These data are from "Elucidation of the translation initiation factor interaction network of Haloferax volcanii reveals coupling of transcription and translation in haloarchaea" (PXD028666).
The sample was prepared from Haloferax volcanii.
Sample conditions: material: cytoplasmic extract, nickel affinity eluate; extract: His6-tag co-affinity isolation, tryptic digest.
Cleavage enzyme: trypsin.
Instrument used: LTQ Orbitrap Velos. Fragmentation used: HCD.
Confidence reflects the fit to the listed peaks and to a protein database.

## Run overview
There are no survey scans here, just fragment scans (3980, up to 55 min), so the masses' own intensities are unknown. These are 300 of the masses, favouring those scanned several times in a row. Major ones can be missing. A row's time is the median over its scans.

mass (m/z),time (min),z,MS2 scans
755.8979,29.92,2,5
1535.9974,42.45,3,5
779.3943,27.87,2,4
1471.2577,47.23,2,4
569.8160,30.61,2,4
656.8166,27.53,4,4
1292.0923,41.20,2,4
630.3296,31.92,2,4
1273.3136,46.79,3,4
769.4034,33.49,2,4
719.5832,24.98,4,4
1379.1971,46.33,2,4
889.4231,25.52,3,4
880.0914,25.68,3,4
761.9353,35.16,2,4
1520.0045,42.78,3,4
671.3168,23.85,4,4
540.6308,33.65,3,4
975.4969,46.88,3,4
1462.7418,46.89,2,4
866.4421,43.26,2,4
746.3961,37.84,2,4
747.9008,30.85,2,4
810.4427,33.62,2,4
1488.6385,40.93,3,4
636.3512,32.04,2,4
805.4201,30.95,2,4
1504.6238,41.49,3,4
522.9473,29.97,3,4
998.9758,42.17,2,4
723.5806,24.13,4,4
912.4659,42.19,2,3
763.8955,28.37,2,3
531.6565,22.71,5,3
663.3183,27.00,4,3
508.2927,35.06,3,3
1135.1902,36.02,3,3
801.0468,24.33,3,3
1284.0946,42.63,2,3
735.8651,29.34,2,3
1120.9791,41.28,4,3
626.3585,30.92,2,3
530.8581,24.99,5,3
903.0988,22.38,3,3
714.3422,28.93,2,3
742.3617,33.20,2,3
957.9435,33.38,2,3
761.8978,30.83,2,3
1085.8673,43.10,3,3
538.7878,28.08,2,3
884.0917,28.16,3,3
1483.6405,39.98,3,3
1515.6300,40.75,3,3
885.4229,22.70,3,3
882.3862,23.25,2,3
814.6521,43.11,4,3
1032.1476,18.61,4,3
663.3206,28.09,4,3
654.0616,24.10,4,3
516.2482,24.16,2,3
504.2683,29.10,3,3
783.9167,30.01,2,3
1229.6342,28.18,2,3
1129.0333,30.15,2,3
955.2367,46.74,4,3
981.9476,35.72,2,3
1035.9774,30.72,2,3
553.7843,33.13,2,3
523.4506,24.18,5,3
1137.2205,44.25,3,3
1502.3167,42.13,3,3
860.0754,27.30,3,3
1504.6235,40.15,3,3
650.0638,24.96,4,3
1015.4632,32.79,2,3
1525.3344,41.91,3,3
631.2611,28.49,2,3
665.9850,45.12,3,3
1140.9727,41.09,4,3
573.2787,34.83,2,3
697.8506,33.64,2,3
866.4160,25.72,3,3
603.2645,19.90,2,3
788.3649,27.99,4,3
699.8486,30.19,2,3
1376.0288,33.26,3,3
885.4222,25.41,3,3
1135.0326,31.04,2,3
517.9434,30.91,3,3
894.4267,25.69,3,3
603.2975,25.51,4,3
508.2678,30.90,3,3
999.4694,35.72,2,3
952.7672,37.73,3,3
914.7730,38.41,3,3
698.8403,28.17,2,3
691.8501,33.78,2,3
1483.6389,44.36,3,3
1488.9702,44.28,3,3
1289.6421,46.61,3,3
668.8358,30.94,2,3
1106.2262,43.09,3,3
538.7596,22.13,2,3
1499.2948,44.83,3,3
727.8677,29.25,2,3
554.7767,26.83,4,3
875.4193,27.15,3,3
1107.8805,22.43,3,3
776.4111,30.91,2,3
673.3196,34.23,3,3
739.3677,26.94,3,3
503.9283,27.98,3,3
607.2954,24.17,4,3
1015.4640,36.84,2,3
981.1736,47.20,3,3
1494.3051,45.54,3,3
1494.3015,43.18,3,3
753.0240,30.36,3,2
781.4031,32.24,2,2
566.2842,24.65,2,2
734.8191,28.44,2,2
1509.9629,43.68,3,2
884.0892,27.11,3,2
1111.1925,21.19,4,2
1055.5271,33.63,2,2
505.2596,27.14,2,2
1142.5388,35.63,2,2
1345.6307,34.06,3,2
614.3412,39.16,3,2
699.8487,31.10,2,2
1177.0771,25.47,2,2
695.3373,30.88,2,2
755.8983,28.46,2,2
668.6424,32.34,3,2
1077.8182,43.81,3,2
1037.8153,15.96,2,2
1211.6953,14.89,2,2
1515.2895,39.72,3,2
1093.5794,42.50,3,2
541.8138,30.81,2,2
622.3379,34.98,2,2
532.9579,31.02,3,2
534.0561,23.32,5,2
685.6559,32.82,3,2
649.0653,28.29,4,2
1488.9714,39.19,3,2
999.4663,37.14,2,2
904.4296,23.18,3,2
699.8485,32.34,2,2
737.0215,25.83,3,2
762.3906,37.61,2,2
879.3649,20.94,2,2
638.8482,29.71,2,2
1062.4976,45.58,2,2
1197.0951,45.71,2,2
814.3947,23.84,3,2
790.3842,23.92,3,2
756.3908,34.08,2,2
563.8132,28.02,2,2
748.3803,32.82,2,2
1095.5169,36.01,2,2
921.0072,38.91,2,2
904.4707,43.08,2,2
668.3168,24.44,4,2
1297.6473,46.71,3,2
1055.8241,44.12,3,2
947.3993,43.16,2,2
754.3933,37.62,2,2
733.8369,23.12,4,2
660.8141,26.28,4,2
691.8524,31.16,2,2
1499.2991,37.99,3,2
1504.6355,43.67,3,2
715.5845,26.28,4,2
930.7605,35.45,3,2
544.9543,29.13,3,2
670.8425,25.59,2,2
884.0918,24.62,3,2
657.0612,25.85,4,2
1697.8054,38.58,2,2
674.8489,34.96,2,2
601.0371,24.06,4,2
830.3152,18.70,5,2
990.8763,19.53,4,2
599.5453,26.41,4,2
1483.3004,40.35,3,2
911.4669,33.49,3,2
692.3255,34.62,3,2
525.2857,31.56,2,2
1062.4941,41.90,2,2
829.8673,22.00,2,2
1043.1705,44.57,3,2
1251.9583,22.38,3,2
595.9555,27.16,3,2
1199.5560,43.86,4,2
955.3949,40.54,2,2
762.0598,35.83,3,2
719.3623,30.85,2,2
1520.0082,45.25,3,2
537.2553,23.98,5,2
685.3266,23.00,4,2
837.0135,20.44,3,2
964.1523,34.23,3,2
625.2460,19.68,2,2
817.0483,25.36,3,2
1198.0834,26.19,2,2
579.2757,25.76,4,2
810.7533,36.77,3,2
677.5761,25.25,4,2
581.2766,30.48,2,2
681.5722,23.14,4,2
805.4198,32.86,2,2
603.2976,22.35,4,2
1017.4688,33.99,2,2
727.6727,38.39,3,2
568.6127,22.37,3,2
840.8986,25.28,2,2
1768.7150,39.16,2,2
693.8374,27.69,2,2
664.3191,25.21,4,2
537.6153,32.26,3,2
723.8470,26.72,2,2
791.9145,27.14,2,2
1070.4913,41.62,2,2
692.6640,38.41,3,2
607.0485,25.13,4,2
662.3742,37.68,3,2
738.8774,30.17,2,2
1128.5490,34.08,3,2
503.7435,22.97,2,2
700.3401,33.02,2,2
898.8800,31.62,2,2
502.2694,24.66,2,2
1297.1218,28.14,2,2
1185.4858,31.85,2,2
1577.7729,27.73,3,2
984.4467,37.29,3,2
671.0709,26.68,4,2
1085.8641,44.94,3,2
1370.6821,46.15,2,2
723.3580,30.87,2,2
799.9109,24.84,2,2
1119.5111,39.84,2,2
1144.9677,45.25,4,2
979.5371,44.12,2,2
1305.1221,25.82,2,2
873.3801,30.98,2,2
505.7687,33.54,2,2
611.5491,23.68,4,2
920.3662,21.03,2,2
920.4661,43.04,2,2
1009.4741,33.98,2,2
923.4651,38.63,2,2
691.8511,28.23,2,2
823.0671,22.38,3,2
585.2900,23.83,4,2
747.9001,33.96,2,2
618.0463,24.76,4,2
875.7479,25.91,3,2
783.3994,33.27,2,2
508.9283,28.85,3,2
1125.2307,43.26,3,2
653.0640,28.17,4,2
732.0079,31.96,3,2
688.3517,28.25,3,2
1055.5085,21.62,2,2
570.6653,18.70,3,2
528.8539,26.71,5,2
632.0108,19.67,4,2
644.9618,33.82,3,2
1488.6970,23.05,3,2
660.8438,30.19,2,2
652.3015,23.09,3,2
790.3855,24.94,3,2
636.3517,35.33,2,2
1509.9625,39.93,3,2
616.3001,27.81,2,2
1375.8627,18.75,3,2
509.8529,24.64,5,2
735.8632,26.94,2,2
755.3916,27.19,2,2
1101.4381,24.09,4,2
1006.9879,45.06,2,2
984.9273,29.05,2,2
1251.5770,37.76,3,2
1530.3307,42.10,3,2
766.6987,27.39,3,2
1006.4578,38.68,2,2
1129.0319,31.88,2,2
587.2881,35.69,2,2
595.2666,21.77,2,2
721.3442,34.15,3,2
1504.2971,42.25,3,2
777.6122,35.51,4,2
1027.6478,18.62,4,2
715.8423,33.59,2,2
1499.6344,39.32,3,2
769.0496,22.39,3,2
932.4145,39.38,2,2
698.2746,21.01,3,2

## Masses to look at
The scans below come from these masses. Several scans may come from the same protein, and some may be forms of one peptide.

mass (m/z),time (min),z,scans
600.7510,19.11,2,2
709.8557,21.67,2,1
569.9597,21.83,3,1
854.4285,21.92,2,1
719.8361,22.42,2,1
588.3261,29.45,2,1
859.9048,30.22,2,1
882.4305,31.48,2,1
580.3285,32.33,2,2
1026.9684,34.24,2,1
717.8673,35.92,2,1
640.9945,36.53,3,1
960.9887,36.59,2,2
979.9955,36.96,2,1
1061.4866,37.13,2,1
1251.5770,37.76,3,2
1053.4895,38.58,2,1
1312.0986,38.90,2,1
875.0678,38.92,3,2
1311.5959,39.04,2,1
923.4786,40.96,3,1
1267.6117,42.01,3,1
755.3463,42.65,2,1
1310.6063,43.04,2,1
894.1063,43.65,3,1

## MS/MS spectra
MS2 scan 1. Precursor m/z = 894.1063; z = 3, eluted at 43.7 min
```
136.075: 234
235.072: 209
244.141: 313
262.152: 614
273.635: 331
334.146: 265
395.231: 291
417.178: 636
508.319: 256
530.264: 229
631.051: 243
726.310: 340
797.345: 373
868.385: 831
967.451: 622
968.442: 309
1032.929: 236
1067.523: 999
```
Fragment ions:
y2	262.152
y6	726.310
y7	797.345
y8	868.385
y9	967.451
b2	235.072
b3	334.146
y2-H2O	244.141
b4-H2O	417.178
b5-H2O	530.264
int. LPPS	395.231
imm Y	136.075
Peptide call: M[Oxidation]SVTLPPSLLSELDDVVAAGEYDSR
Confidence: highly likely
Alternatives: none close

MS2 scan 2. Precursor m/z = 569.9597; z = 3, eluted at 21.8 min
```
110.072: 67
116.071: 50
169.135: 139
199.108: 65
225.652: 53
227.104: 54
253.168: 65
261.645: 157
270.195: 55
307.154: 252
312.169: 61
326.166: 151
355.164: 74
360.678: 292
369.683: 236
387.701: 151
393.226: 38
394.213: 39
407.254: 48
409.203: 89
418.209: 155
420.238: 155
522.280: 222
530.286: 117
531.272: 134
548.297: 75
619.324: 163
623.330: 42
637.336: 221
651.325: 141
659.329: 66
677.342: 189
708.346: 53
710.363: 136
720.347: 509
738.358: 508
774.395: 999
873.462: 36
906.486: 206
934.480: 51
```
Fragment ions: no ion series assigned
Peptide call: unknown

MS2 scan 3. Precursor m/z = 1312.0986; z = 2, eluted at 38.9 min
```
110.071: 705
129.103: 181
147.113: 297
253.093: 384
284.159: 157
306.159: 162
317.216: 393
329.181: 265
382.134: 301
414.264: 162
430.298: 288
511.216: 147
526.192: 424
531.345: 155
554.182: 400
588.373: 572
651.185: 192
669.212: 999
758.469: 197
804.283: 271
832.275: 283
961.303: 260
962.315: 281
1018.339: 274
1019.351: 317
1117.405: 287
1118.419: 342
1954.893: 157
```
Fragment ions:
y1	147.113
y3	317.216
y4	430.298
y5	531.345
y6	588.373
y8	758.469
b5	554.182
b6	669.212
b7	832.275
b8	961.303
b9	1018.339
b10	1117.405
y1-H2O	129.103
int. HD	253.093
int. GIGT	329.181
int. DEH	382.134
imm H	110.071
b8 isotope	962.315
b9 isotope	1019.351
Peptide call: GDDEHDYEGVFEAAEEAGIGTLGIK isolated at M+1
Confidence: almost certain
Alternatives: none close

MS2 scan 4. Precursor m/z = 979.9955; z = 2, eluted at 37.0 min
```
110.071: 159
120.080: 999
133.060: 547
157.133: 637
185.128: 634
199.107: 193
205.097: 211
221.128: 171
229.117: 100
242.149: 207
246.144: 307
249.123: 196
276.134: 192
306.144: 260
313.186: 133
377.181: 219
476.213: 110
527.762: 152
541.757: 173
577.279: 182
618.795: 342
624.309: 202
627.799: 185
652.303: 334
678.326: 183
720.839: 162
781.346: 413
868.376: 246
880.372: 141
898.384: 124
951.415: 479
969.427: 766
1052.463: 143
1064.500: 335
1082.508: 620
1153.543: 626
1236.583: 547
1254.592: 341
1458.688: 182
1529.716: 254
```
Fragment ions:
y1	133.060
y2	246.144
b2	185.128
b3	242.149
b7	652.303
b8	781.346
b9	868.376
b10	969.427
b11	1082.508
b11++	541.757
b12	1153.543
b12++	577.279
b13	1254.592
b13++	627.799
b15	1458.688
b16	1529.716
y2-NH3	229.117
b10-H2O	951.415
b10-H2O++	476.213
b11-H2O	1064.500
b13-H2O	1236.583
b13-H2O++	618.795
b15-H2O++	720.839
a2	157.133
a7	624.309
int. FG	205.097
int. TF-CO	221.128
int. TF	249.123
int. FGA	276.134
int. TFG	306.144
int. GAIA	313.186
int. ATFG	377.181
imm H	110.071
imm F	120.080
Peptide call: ALGDTGHESTIATFGAIALN
Confidence: almost certain
Alternatives: none close

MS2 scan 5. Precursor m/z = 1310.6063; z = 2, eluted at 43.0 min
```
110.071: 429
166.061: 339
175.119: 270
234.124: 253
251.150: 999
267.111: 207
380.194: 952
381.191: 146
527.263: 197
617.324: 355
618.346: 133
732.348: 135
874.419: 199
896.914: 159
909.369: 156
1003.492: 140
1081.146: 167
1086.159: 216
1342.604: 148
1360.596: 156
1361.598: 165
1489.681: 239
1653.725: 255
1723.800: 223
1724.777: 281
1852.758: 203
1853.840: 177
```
Fragment ions:
y1	175.119
y5	617.324
y6	732.348
y8	874.419
y13	1489.681
b2	251.150
b3	380.194
b4	527.263
y12-H2O	1342.604
int. HE	267.111
imm H	110.071
Peptide call: IHEFLQEAYEEVEEAADEIAER
Confidence: highly likely
Alternatives: none close

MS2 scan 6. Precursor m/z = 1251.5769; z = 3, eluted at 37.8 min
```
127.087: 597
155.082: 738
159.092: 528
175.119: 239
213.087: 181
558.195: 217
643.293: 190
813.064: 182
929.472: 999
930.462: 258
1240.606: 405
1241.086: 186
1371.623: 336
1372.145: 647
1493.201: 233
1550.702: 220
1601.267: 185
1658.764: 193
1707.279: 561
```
Fragment ions:
y1	175.119
y8	929.472
y11	1240.606
y23++	1371.623
b2	155.082
b15-H2O	1658.764
a2	127.087
int. PD	213.087
imm W	159.092
Peptide call: GPWPDTDELPEADRPFPNWYEPVDTPNEIAER
Confidence: about even
Alternatives: none close

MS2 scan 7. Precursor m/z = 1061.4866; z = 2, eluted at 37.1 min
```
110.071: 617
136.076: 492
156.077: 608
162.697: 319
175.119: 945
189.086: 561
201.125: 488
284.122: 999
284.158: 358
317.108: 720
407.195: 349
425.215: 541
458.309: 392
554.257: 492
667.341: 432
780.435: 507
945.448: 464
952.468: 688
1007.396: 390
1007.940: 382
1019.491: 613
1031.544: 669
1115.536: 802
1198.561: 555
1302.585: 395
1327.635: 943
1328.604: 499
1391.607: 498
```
Fragment ions:
y1	175.119
y3	425.215
y4	554.257
y5	667.341
y8	952.468
y9	1115.536
y11	1391.607
b2	189.086
b3-H2O	284.158
int. SL	201.125
int. SND	317.108
imm Y	136.076
Peptide call: TSLSNDLEM[Oxidation]YGDIIESYR
Confidence: almost certain
Alternatives: none close

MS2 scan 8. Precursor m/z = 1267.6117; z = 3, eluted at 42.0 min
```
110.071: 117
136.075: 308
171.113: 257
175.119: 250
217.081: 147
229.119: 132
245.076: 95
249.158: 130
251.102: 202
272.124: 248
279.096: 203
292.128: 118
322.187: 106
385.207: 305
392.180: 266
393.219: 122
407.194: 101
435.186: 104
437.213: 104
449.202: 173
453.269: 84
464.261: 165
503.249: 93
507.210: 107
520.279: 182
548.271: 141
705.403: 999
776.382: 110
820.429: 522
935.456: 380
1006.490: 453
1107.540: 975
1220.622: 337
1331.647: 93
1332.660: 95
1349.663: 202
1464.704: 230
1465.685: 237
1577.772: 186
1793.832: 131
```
Fragment ions:
y1	175.119
y2	322.187
y3	393.219
y4	464.261
y7	705.403
y8	820.429
y9	935.456
y10	1006.490
y11	1107.540
y12	1220.622
y13	1349.663
y14	1464.704
y15	1577.772
y17	1793.832
b2	171.113
b4	385.207
b5	548.271
b7	776.382
y13-H2O	1331.647
a5	520.279
int. ES	217.081
int. ID	229.119
int. DE	245.076
int. DY-CO	251.102
int. GVD	272.124
int. DY	279.096
int. YQ	292.128
int. DYI	392.180
int. GVDY	435.186
int. HGLE	437.213
int. DYID	507.210
imm H	110.071
imm Y	136.075
y13-H2O isotope	1332.660
Peptide call: LGVDYIDLYQVHGLEYESELDEITADDGALAAFR
Confidence: almost certain
Alternatives: none close

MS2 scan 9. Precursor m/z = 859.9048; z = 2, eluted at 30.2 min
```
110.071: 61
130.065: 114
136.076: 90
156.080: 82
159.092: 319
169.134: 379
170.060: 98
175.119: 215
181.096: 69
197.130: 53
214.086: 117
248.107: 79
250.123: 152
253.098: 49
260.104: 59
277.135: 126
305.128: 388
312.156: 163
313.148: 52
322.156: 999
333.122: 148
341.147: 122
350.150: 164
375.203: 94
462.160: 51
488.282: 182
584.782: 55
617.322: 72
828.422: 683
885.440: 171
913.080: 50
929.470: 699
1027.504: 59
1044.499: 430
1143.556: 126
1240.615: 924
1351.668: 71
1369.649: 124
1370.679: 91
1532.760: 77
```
Fragment ions:
y1	175.119
y3	375.203
y4	488.282
y5	617.322
y7	828.422
y8	929.470
y9	1044.499
y10	1143.556
y11	1240.615
y12	1369.649
b2	350.150
a2	322.156
int. PV-CO	169.134
int. PV	197.130
int. PVD	312.156
int. TPN	313.148
int. PNE	341.147
imm Y	136.076
imm W	159.092
Peptide call: WYEPVDTPNEIAER
Confidence: almost certain
Alternatives: none close

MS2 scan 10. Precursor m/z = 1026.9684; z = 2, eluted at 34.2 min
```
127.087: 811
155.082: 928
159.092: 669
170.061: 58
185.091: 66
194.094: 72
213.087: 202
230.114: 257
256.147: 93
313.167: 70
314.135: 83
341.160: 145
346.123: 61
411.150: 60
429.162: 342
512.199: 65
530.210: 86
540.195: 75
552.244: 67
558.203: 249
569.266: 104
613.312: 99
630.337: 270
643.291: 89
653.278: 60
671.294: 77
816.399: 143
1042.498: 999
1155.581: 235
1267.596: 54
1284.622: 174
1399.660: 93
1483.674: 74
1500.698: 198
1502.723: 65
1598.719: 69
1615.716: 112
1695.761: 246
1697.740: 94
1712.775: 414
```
Fragment ions:
y2	230.114
y5	630.337
y7	816.399
y9	1042.498
y10	1155.581
y11	1284.622
y12	1399.660
y13	1500.698
y14	1615.716
y15	1712.775
b2	155.082
b3	341.160
y2-NH3	213.087
y5-NH3	613.312
y11-NH3	1267.596
y13-NH3	1483.674
y15-NH3	1695.761
a2	127.087
a3	313.167
int. PDT	314.135
int. TDE	346.123
int. PDTD	429.162
int. PDTDE	558.203
int. PEADR	569.266
int. PDTDEL	671.294
imm W	159.092
Peptide call: GPWPDTDELPEADRPFPN
Confidence: almost certain
Alternatives: none close

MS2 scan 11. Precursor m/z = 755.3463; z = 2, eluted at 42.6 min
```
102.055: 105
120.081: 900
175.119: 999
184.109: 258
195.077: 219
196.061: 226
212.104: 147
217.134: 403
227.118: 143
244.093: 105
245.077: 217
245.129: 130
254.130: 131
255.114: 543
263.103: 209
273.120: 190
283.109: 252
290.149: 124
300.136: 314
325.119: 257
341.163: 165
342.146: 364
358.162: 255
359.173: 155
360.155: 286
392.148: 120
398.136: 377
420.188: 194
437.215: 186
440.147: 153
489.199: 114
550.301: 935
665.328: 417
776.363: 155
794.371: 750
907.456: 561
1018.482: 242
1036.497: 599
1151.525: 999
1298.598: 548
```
Fragment ions:
y1	175.119
y2	290.149
y3	437.215
y4	550.301
y5	665.328
y6	794.371
y7	907.456
y8	1036.497
y9	1151.525
y10	1298.598
b2	212.104
b3	359.173
y2-NH3	273.120
y3-NH3	420.188
y6-H2O	776.363
y8-H2O	1018.482
b2-NH3	195.077
b3-H2O	341.163
b3-NH3	342.146
a2	184.109
int. PF-CO	217.134
int. DE	245.077
int. PF	245.129
int. FD	263.103
int. DEI	358.162
int. PFD	360.155
int. FDE	392.148
int. PFDE	489.199
imm E	102.055
imm F	120.081
Peptide call: NPFDEIEDLFDR
Confidence: almost certain
Alternatives: none close

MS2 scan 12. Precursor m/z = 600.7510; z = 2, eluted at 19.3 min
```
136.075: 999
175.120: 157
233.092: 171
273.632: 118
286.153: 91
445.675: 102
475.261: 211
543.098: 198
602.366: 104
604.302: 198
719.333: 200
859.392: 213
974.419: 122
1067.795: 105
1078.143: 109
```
Fragment ions:
y1	175.120
y4	475.261
y5	604.302
y6	719.333
y2-NH3	286.153
y8-CH4SO	859.392
imm Y	136.075
Peptide call: YNGM[Oxidation]DETAQR
Confidence: highly likely
Alternatives: none close

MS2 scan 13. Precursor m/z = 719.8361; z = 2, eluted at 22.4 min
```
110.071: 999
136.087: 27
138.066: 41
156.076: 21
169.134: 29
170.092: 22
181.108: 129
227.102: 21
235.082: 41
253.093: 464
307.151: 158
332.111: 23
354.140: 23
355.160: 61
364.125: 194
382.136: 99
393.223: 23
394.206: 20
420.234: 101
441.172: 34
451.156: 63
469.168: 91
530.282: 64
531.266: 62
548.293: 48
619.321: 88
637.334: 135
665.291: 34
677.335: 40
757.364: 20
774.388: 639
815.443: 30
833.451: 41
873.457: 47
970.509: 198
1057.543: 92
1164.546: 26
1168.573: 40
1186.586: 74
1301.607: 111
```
Fragment ions: no ion series assigned
Peptide call: no peptide assigned

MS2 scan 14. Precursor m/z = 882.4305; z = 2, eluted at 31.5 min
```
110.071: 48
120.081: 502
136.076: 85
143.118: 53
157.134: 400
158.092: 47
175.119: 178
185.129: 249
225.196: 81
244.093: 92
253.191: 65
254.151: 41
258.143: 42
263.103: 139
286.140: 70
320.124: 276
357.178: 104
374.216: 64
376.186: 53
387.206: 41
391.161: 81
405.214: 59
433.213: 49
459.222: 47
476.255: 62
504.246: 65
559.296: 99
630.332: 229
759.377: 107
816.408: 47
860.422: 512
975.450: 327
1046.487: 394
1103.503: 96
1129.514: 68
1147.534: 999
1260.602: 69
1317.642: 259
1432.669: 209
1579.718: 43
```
Fragment ions:
y1	175.119
y3	374.216
y5	559.296
y6	630.332
y7	759.377
y8	860.422
y9	975.450
y10	1046.487
y11	1147.534
y13	1317.642
y14	1432.669
b2	185.129
b5	504.246
y1-NH3	158.092
a2	157.134
a5	476.255
int. FD	263.103
int. DGI	286.140
int. FDG	320.124
int. LFD	376.186
imm F	120.081
Peptide call: ALFDGITADTEAGQQAR
Confidence: almost certain
Alternatives: none close

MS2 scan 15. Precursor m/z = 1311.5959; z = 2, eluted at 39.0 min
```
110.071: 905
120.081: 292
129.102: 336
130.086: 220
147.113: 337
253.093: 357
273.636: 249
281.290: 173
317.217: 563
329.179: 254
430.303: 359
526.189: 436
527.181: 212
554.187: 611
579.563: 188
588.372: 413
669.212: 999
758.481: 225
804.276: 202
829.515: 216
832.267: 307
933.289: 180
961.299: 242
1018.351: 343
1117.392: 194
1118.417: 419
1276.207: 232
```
Fragment ions:
y1	147.113
y3	317.217
y4	430.303
y6	588.372
y8	758.481
y9	829.515
b5	554.187
b6	669.212
b7	832.267
b8	961.299
b9	1018.351
b10	1117.392
y1-H2O	129.102
y1-NH3	130.086
a5	526.189
a7	804.276
int. HD	253.093
int. GIGT	329.179
imm H	110.071
imm F	120.081
Peptide call: GDDEHDYEGVFEAAEEAGIGTLGIK
Confidence: almost certain
Alternatives: none close

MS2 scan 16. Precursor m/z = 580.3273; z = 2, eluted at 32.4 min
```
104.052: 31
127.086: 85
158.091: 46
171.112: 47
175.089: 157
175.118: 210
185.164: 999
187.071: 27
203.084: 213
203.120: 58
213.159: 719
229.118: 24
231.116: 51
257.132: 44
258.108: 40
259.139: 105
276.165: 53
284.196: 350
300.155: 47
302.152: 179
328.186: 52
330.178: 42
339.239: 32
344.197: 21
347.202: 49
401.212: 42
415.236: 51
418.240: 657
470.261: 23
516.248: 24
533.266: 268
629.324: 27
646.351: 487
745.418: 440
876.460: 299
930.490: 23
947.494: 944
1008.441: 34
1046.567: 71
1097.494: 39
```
Fragment ions:
y1	175.118
y2	276.165
y3	347.202
y4	418.240
y5	533.266
y6	646.351
y7	745.418
y8	876.460
y9	947.494
y10	1046.567
b2	213.159
b3	284.196
b4	415.236
y1-NH3	158.091
y2-NH3	259.139
y3-NH3	330.178
y4-NH3	401.212
y6-NH3	629.324
a2	185.164
int. VA	171.112
int. AM-CO	175.089
int. DA	187.071
int. AM	203.084
int. MV-CO	203.120
int. LD	229.118
int. MV	231.116
int. DAA	258.108
int. LDA	300.155
int. VAM	302.152
int. VLD	328.186
int. MVL	344.197
imm M	104.052
Peptide call: LVAMVLDAATR
Confidence: almost certain
Alternatives: none close

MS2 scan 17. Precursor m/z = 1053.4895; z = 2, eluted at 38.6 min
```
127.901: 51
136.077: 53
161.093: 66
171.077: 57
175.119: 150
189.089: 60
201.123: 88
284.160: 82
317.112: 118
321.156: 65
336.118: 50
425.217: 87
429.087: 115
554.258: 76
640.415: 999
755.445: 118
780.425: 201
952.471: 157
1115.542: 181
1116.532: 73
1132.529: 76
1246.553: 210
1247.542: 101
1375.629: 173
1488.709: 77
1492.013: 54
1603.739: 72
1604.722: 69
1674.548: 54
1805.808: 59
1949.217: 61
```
Relative to scan 7, the neutral mass is about 15.99 Da lighter. The peaks in common include that scan's b2, y1, y3, y4, y8 and y9. Moved by the same mass: that scan's y11 to 1375.629.
Fragment ions:
y1	175.119
y3	425.217
y4	554.258
y6	780.425
y8	952.471
y9	1115.542
y11	1375.629
y12	1488.709
y13	1603.739
b2	189.089
y2-NH3	321.156
b2-H2O	171.077
b3-H2O	284.160
a2	161.093
int. SL	201.123
int. SND	317.112
int. YGD	336.118
imm Y	136.077
Peptide call: TSLSNDLEMYGDIIESYR
Confidence: almost certain
Alternatives: none close

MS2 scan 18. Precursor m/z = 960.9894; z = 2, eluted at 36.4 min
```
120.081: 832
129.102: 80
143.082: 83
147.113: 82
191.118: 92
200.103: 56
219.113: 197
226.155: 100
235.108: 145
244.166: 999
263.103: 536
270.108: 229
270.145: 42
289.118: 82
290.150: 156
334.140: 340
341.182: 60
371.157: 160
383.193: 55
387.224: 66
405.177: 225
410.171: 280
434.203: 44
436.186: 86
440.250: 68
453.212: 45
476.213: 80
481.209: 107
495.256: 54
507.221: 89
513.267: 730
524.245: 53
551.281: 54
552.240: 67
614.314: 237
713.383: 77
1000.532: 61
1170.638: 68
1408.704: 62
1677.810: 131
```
Fragment ions:
y1	147.113
y2	244.166
y5	513.267
y6	614.314
y7	713.383
y10	1000.532
y12	1170.638
b2	263.103
b3	410.171
b4	481.209
b5	552.240
b14	1408.704
b17	1677.810
y1-H2O	129.102
y2-H2O	226.155
y3-H2O	341.182
y5-H2O	495.256
a2	235.108
a4	453.212
int. AA	143.082
int. FA-CO	191.118
int. AQ	200.103
int. FA	219.113
int. PGD	270.108
int. FAA	290.150
int. DFA	334.140
int. TPGD	371.157
int. TSVV	387.224
int. DFAA	405.177
imm F	120.081
Peptide call: FDFAAAQGLTSVVTPGDPK
Confidence: almost certain
Alternatives: none close

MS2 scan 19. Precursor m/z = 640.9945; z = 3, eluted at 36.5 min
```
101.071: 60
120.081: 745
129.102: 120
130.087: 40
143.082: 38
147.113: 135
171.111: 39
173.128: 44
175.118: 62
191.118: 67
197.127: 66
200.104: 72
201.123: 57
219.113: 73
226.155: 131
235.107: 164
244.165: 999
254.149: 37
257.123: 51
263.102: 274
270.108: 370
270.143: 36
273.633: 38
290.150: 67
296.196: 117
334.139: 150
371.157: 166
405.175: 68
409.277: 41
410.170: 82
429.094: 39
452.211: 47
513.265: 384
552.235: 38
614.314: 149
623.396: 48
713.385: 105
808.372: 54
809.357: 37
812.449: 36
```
Same neutral mass as scan 18, at another charge and at about the same time. Recurring here: scan 18's b2, b3, y1, y2, y5, y6 and y7.
Fragment ions:
y1	147.113
y2	244.165
y5	513.265
y6	614.314
y7	713.385
y8	812.449
b2	263.102
b3	410.170
y1-H2O	129.102
y1-NH3	130.087
y2-H2O	226.155
a2	235.107
int. AA	143.082
int. GL	171.111
int. VT-CO	173.128
int. FA-CO	191.118
int. AQ	200.104
int. VT	201.123
int. FA	219.113
int. AQG	257.123
int. PGD	270.108
int. FAA	290.150
int. DFA	334.139
int. TPGD	371.157
int. DFAA	405.175
imm Q	101.071
imm F	120.081
Peptide call: FDFAAAQGLTSVVTPGDPK
Confidence: almost certain
Alternatives: none close

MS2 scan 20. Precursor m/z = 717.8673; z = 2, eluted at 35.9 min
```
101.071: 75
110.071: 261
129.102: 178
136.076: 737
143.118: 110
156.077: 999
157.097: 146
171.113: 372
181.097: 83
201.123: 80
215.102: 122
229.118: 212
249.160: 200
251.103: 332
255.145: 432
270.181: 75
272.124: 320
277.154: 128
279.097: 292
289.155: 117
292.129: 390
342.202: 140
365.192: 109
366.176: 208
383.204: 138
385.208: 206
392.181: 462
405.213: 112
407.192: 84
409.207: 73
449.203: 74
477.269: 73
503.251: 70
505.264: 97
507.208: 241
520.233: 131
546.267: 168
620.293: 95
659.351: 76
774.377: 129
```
Fragment ions:
y1	156.077
y2	255.145
y3	383.204
y4	546.267
y5	659.351
y6	774.377
b2	171.113
b3	270.181
b4	385.208
y3-H2O	365.192
y3-NH3	366.176
a2	143.118
int. GV-CO	129.102
int. GV	157.097
int. ID-CO	201.123
int. VD	215.102
int. ID	229.118
int. YI-CO	249.160
int. DY-CO	251.103
int. GVD	272.124
int. YI	277.154
int. DY	279.097
int. YQ	292.129
int. IDL	342.202
int. DYI	392.181
int. LYQ	405.213
int. YIDL	505.264
int. DYID	507.208
imm Q	101.071
imm H	110.071
imm Y	136.076
Peptide call: LGVDYIDLYQVH
Confidence: almost certain
Alternatives: none close

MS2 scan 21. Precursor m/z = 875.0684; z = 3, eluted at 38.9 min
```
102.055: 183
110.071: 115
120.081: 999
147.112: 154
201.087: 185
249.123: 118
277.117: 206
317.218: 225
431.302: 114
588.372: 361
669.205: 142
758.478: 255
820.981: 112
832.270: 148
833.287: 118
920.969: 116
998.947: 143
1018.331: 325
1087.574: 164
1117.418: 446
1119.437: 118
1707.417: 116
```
Fragment ions:
y1	147.112
y3	317.218
y6	588.372
y8	758.478
b6	669.205
b7	832.270
b9	1018.331
b10	1117.418
int. EA	201.087
int. FE-CO	249.123
int. FE	277.117
imm E	102.055
imm H	110.071
imm F	120.081
Peptide call: GDDEHDYEGVFEAAEEAGIGTLGIK isolated at M+1
Confidence: highly likely
Alternatives: none close

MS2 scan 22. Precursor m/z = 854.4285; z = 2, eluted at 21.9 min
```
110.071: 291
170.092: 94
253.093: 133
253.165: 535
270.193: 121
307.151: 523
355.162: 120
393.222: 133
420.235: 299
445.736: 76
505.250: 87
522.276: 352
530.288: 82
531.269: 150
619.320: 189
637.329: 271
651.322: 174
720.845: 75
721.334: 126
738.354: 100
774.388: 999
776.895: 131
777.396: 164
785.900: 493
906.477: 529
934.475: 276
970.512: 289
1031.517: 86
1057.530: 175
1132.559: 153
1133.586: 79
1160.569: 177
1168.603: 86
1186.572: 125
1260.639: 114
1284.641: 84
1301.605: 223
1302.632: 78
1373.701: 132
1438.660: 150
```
Fragment ions: no ion series assigned
Peptide call: no confident match

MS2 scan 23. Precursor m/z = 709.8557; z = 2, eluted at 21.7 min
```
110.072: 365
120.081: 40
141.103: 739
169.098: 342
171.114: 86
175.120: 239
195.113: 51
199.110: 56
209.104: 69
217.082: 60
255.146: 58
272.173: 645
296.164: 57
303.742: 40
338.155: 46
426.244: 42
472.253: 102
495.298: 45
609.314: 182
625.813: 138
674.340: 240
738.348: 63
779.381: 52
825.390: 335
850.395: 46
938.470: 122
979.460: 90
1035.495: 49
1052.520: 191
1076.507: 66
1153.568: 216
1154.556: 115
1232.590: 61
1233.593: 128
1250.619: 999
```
Fragment ions:
y1	175.120
y2	272.173
y4	472.253
y5	609.314
y7	825.390
y8	938.470
y9	1052.520
y10	1153.568
y11	1250.619
y11++	625.813
y12++	674.340
b2	169.098
y2-NH3	255.146
y9-NH3	1035.495
y11-NH3	1233.593
a2	141.103
int. PT-CO	171.114
int. PP	195.113
int. PT	199.110
int. HA	209.104
int. SE	217.082
int. PPT	296.164
imm H	110.072
Peptide call: APPTNLSEHAEPR
Confidence: almost certain
Alternatives: none close

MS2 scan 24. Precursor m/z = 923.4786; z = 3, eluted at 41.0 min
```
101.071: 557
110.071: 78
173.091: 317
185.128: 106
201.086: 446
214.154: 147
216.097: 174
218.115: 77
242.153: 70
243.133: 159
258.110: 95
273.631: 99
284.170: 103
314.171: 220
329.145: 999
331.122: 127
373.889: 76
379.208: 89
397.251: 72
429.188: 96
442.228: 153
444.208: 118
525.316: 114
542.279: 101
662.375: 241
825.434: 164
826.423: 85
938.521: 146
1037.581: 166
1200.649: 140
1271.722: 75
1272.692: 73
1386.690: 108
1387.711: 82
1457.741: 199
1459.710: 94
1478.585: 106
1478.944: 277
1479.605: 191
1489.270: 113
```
Fragment ions:
y2	284.170
y3	397.251
y4	525.316
y5	662.375
y6	825.434
y7	938.521
y8	1037.581
y9	1200.649
y11	1386.690
y12	1457.741
b2	201.086
b3	329.145
b4	442.228
a2	173.091
int. AL	185.128
int. NT	216.097
int. IE	243.133
int. IEA	314.171
int. NTD	331.122
int. HQL	379.208
int. YHQ	429.188
int. LNTD	444.208
imm Q	101.071
imm H	110.071
Peptide call: AEQIIEALNTDLADAYVLYHQLHK
Confidence: almost certain
Alternatives: none close

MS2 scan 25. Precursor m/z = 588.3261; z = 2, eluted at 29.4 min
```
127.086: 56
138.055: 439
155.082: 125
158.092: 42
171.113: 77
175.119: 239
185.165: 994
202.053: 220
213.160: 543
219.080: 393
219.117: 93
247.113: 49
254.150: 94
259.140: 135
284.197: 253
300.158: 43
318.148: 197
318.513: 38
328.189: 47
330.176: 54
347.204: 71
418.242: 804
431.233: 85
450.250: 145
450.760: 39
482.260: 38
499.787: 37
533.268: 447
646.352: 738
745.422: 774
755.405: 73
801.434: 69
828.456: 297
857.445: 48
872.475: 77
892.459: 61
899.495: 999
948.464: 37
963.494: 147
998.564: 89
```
Against scan 16, the neutral mass is about 16.00 Da heavier. Shared peaks include scan 16's b2, b3, y1, y3, y4, y5, y6 and y7. Shifted by that mass: that scan's b4 to 431.233, y8 to 892.459, y9 to 963.494.
Fragment ions:
y1	175.119
y3	347.204
y4	418.242
y5	533.268
y6	646.352
y7	745.422
y8	892.459
y9	963.494
b2	213.160
b3	284.197
b4	431.233
y1-NH3	158.092
y2-NH3	259.140
y3-NH3	330.176
y8-CH4SO	828.456
y9-CH4SO	899.495
y10-CH4SO	998.564
a2	185.165
int. VA	171.113
int. AM[Oxidation]	219.080
int. M[Oxidation]V-CO	219.117
int. M[Oxidation]V	247.113
int. LDA	300.158
int. VAM[Oxidation]	318.148
int. VLD	328.189
Peptide call: LVAM[Oxidation]VLDAATR
Confidence: almost certain
Alternatives: none close

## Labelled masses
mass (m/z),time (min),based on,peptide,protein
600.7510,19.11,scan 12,YNGM[Oxidation]DETAQR,Aldo/keto reductase (A0A8T5CLV1)
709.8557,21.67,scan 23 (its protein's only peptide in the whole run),APPTNLSEHAEPR,rpo1N (rests on one peptide)
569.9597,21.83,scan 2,unassigned,-
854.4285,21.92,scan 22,unassigned,-
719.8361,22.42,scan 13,unassigned,-
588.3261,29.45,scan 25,LVAM[Oxidation]VLDAATR,Aldo/keto reductase (A0A8T5CLV1)
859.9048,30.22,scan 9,WYEPVDTPNEIAER,Aldo/keto reductase (A0A8T5CLV1)
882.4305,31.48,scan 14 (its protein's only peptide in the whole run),ALFDGITADTEAGQQAR,YqcI/YcgG family protein (A0A8T5CEM8) (rests on one peptide)
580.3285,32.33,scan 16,LVAMVLDAATR,Aldo/keto reductase (A0A8T5CLV1)
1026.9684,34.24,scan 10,GPWPDTDELPEADRPFPN,Aldo/keto reductase (A0A8T5CLV1)
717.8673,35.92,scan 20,LGVDYIDLYQVH,Aldo/keto reductase (A0A8T5CLV1)
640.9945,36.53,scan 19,FDFAAAQGLTSVVTPGDPK,Aldo/keto reductase (A0A8T5CLV1)
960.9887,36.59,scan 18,FDFAAAQGLTSVVTPGDPK,Aldo/keto reductase (A0A8T5CLV1)
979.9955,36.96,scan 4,ALGDTGHESTIATFGAIALN,Aldo/keto reductase (A0A8T5CLV1)
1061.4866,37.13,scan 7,TSLSNDLEM[Oxidation]YGDIIESYR,DNA starvation/stationary phase protection protein (A0A6C0UPM3)
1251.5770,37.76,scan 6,GPWPDTDELPEADRPFPNWYEPVDTPNEIAER (uncertain),"Aldo/keto reductase (A0A8T5CLV1), if the peptide is right"
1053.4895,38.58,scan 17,TSLSNDLEMYGDIIESYR,DNA starvation/stationary phase protection protein (A0A6C0UPM3)
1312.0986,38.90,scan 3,GDDEHDYEGVFEAAEEAGIGTLGIK isolated at M+1,Aldo/keto reductase (A0A8T5CLV1)
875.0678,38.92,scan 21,GDDEHDYEGVFEAAEEAGIGTLGIK isolated at M+1,Aldo/keto reductase (A0A8T5CLV1)
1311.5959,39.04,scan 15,GDDEHDYEGVFEAAEEAGIGTLGIK,Aldo/keto reductase (A0A8T5CLV1)
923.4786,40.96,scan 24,AEQIIEALNTDLADAYVLYHQLHK,DNA starvation/stationary phase protection protein (A0A6C0UPM3)
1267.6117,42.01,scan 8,LGVDYIDLYQVHGLEYESELDEITADDGALAAFR,Aldo/keto reductase (A0A8T5CLV1)
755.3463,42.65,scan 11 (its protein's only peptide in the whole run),NPFDEIEDLFDR,Hsp20 family protein (A0A6C0URL1) (rests on one peptide)
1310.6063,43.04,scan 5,IHEFLQEAYEEVEEAADEIAER,DNA starvation/stationary phase protection protein (A0A6C0UPM3)
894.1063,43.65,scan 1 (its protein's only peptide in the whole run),M[Oxidation]SVTLPPSLLSELDDVVAAGEYDSR,Putative nickel-responsive regulator (A0A8T5CPX6) (rests on one peptide)

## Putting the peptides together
- Scans 3, 4, 8, 9, 10, 12, 15, 16, 18, 19, 20, 21 and 25: 9 peptides of Aldo/keto reductase (JK351_04475, A0A8T5CLV1). These scans cover residues 5-24, 95-128, 175-199 and 204-275 of its 294 residues. Scan 6 may belong here too.
- Scans 5, 7, 17 and 24: 3 peptides of DNA starvation/stationary phase protection protein (FQA18_13125, A0A6C0UPM3). These scans cover residues 26-49, 62-83 and 116-133 of its 176 residues.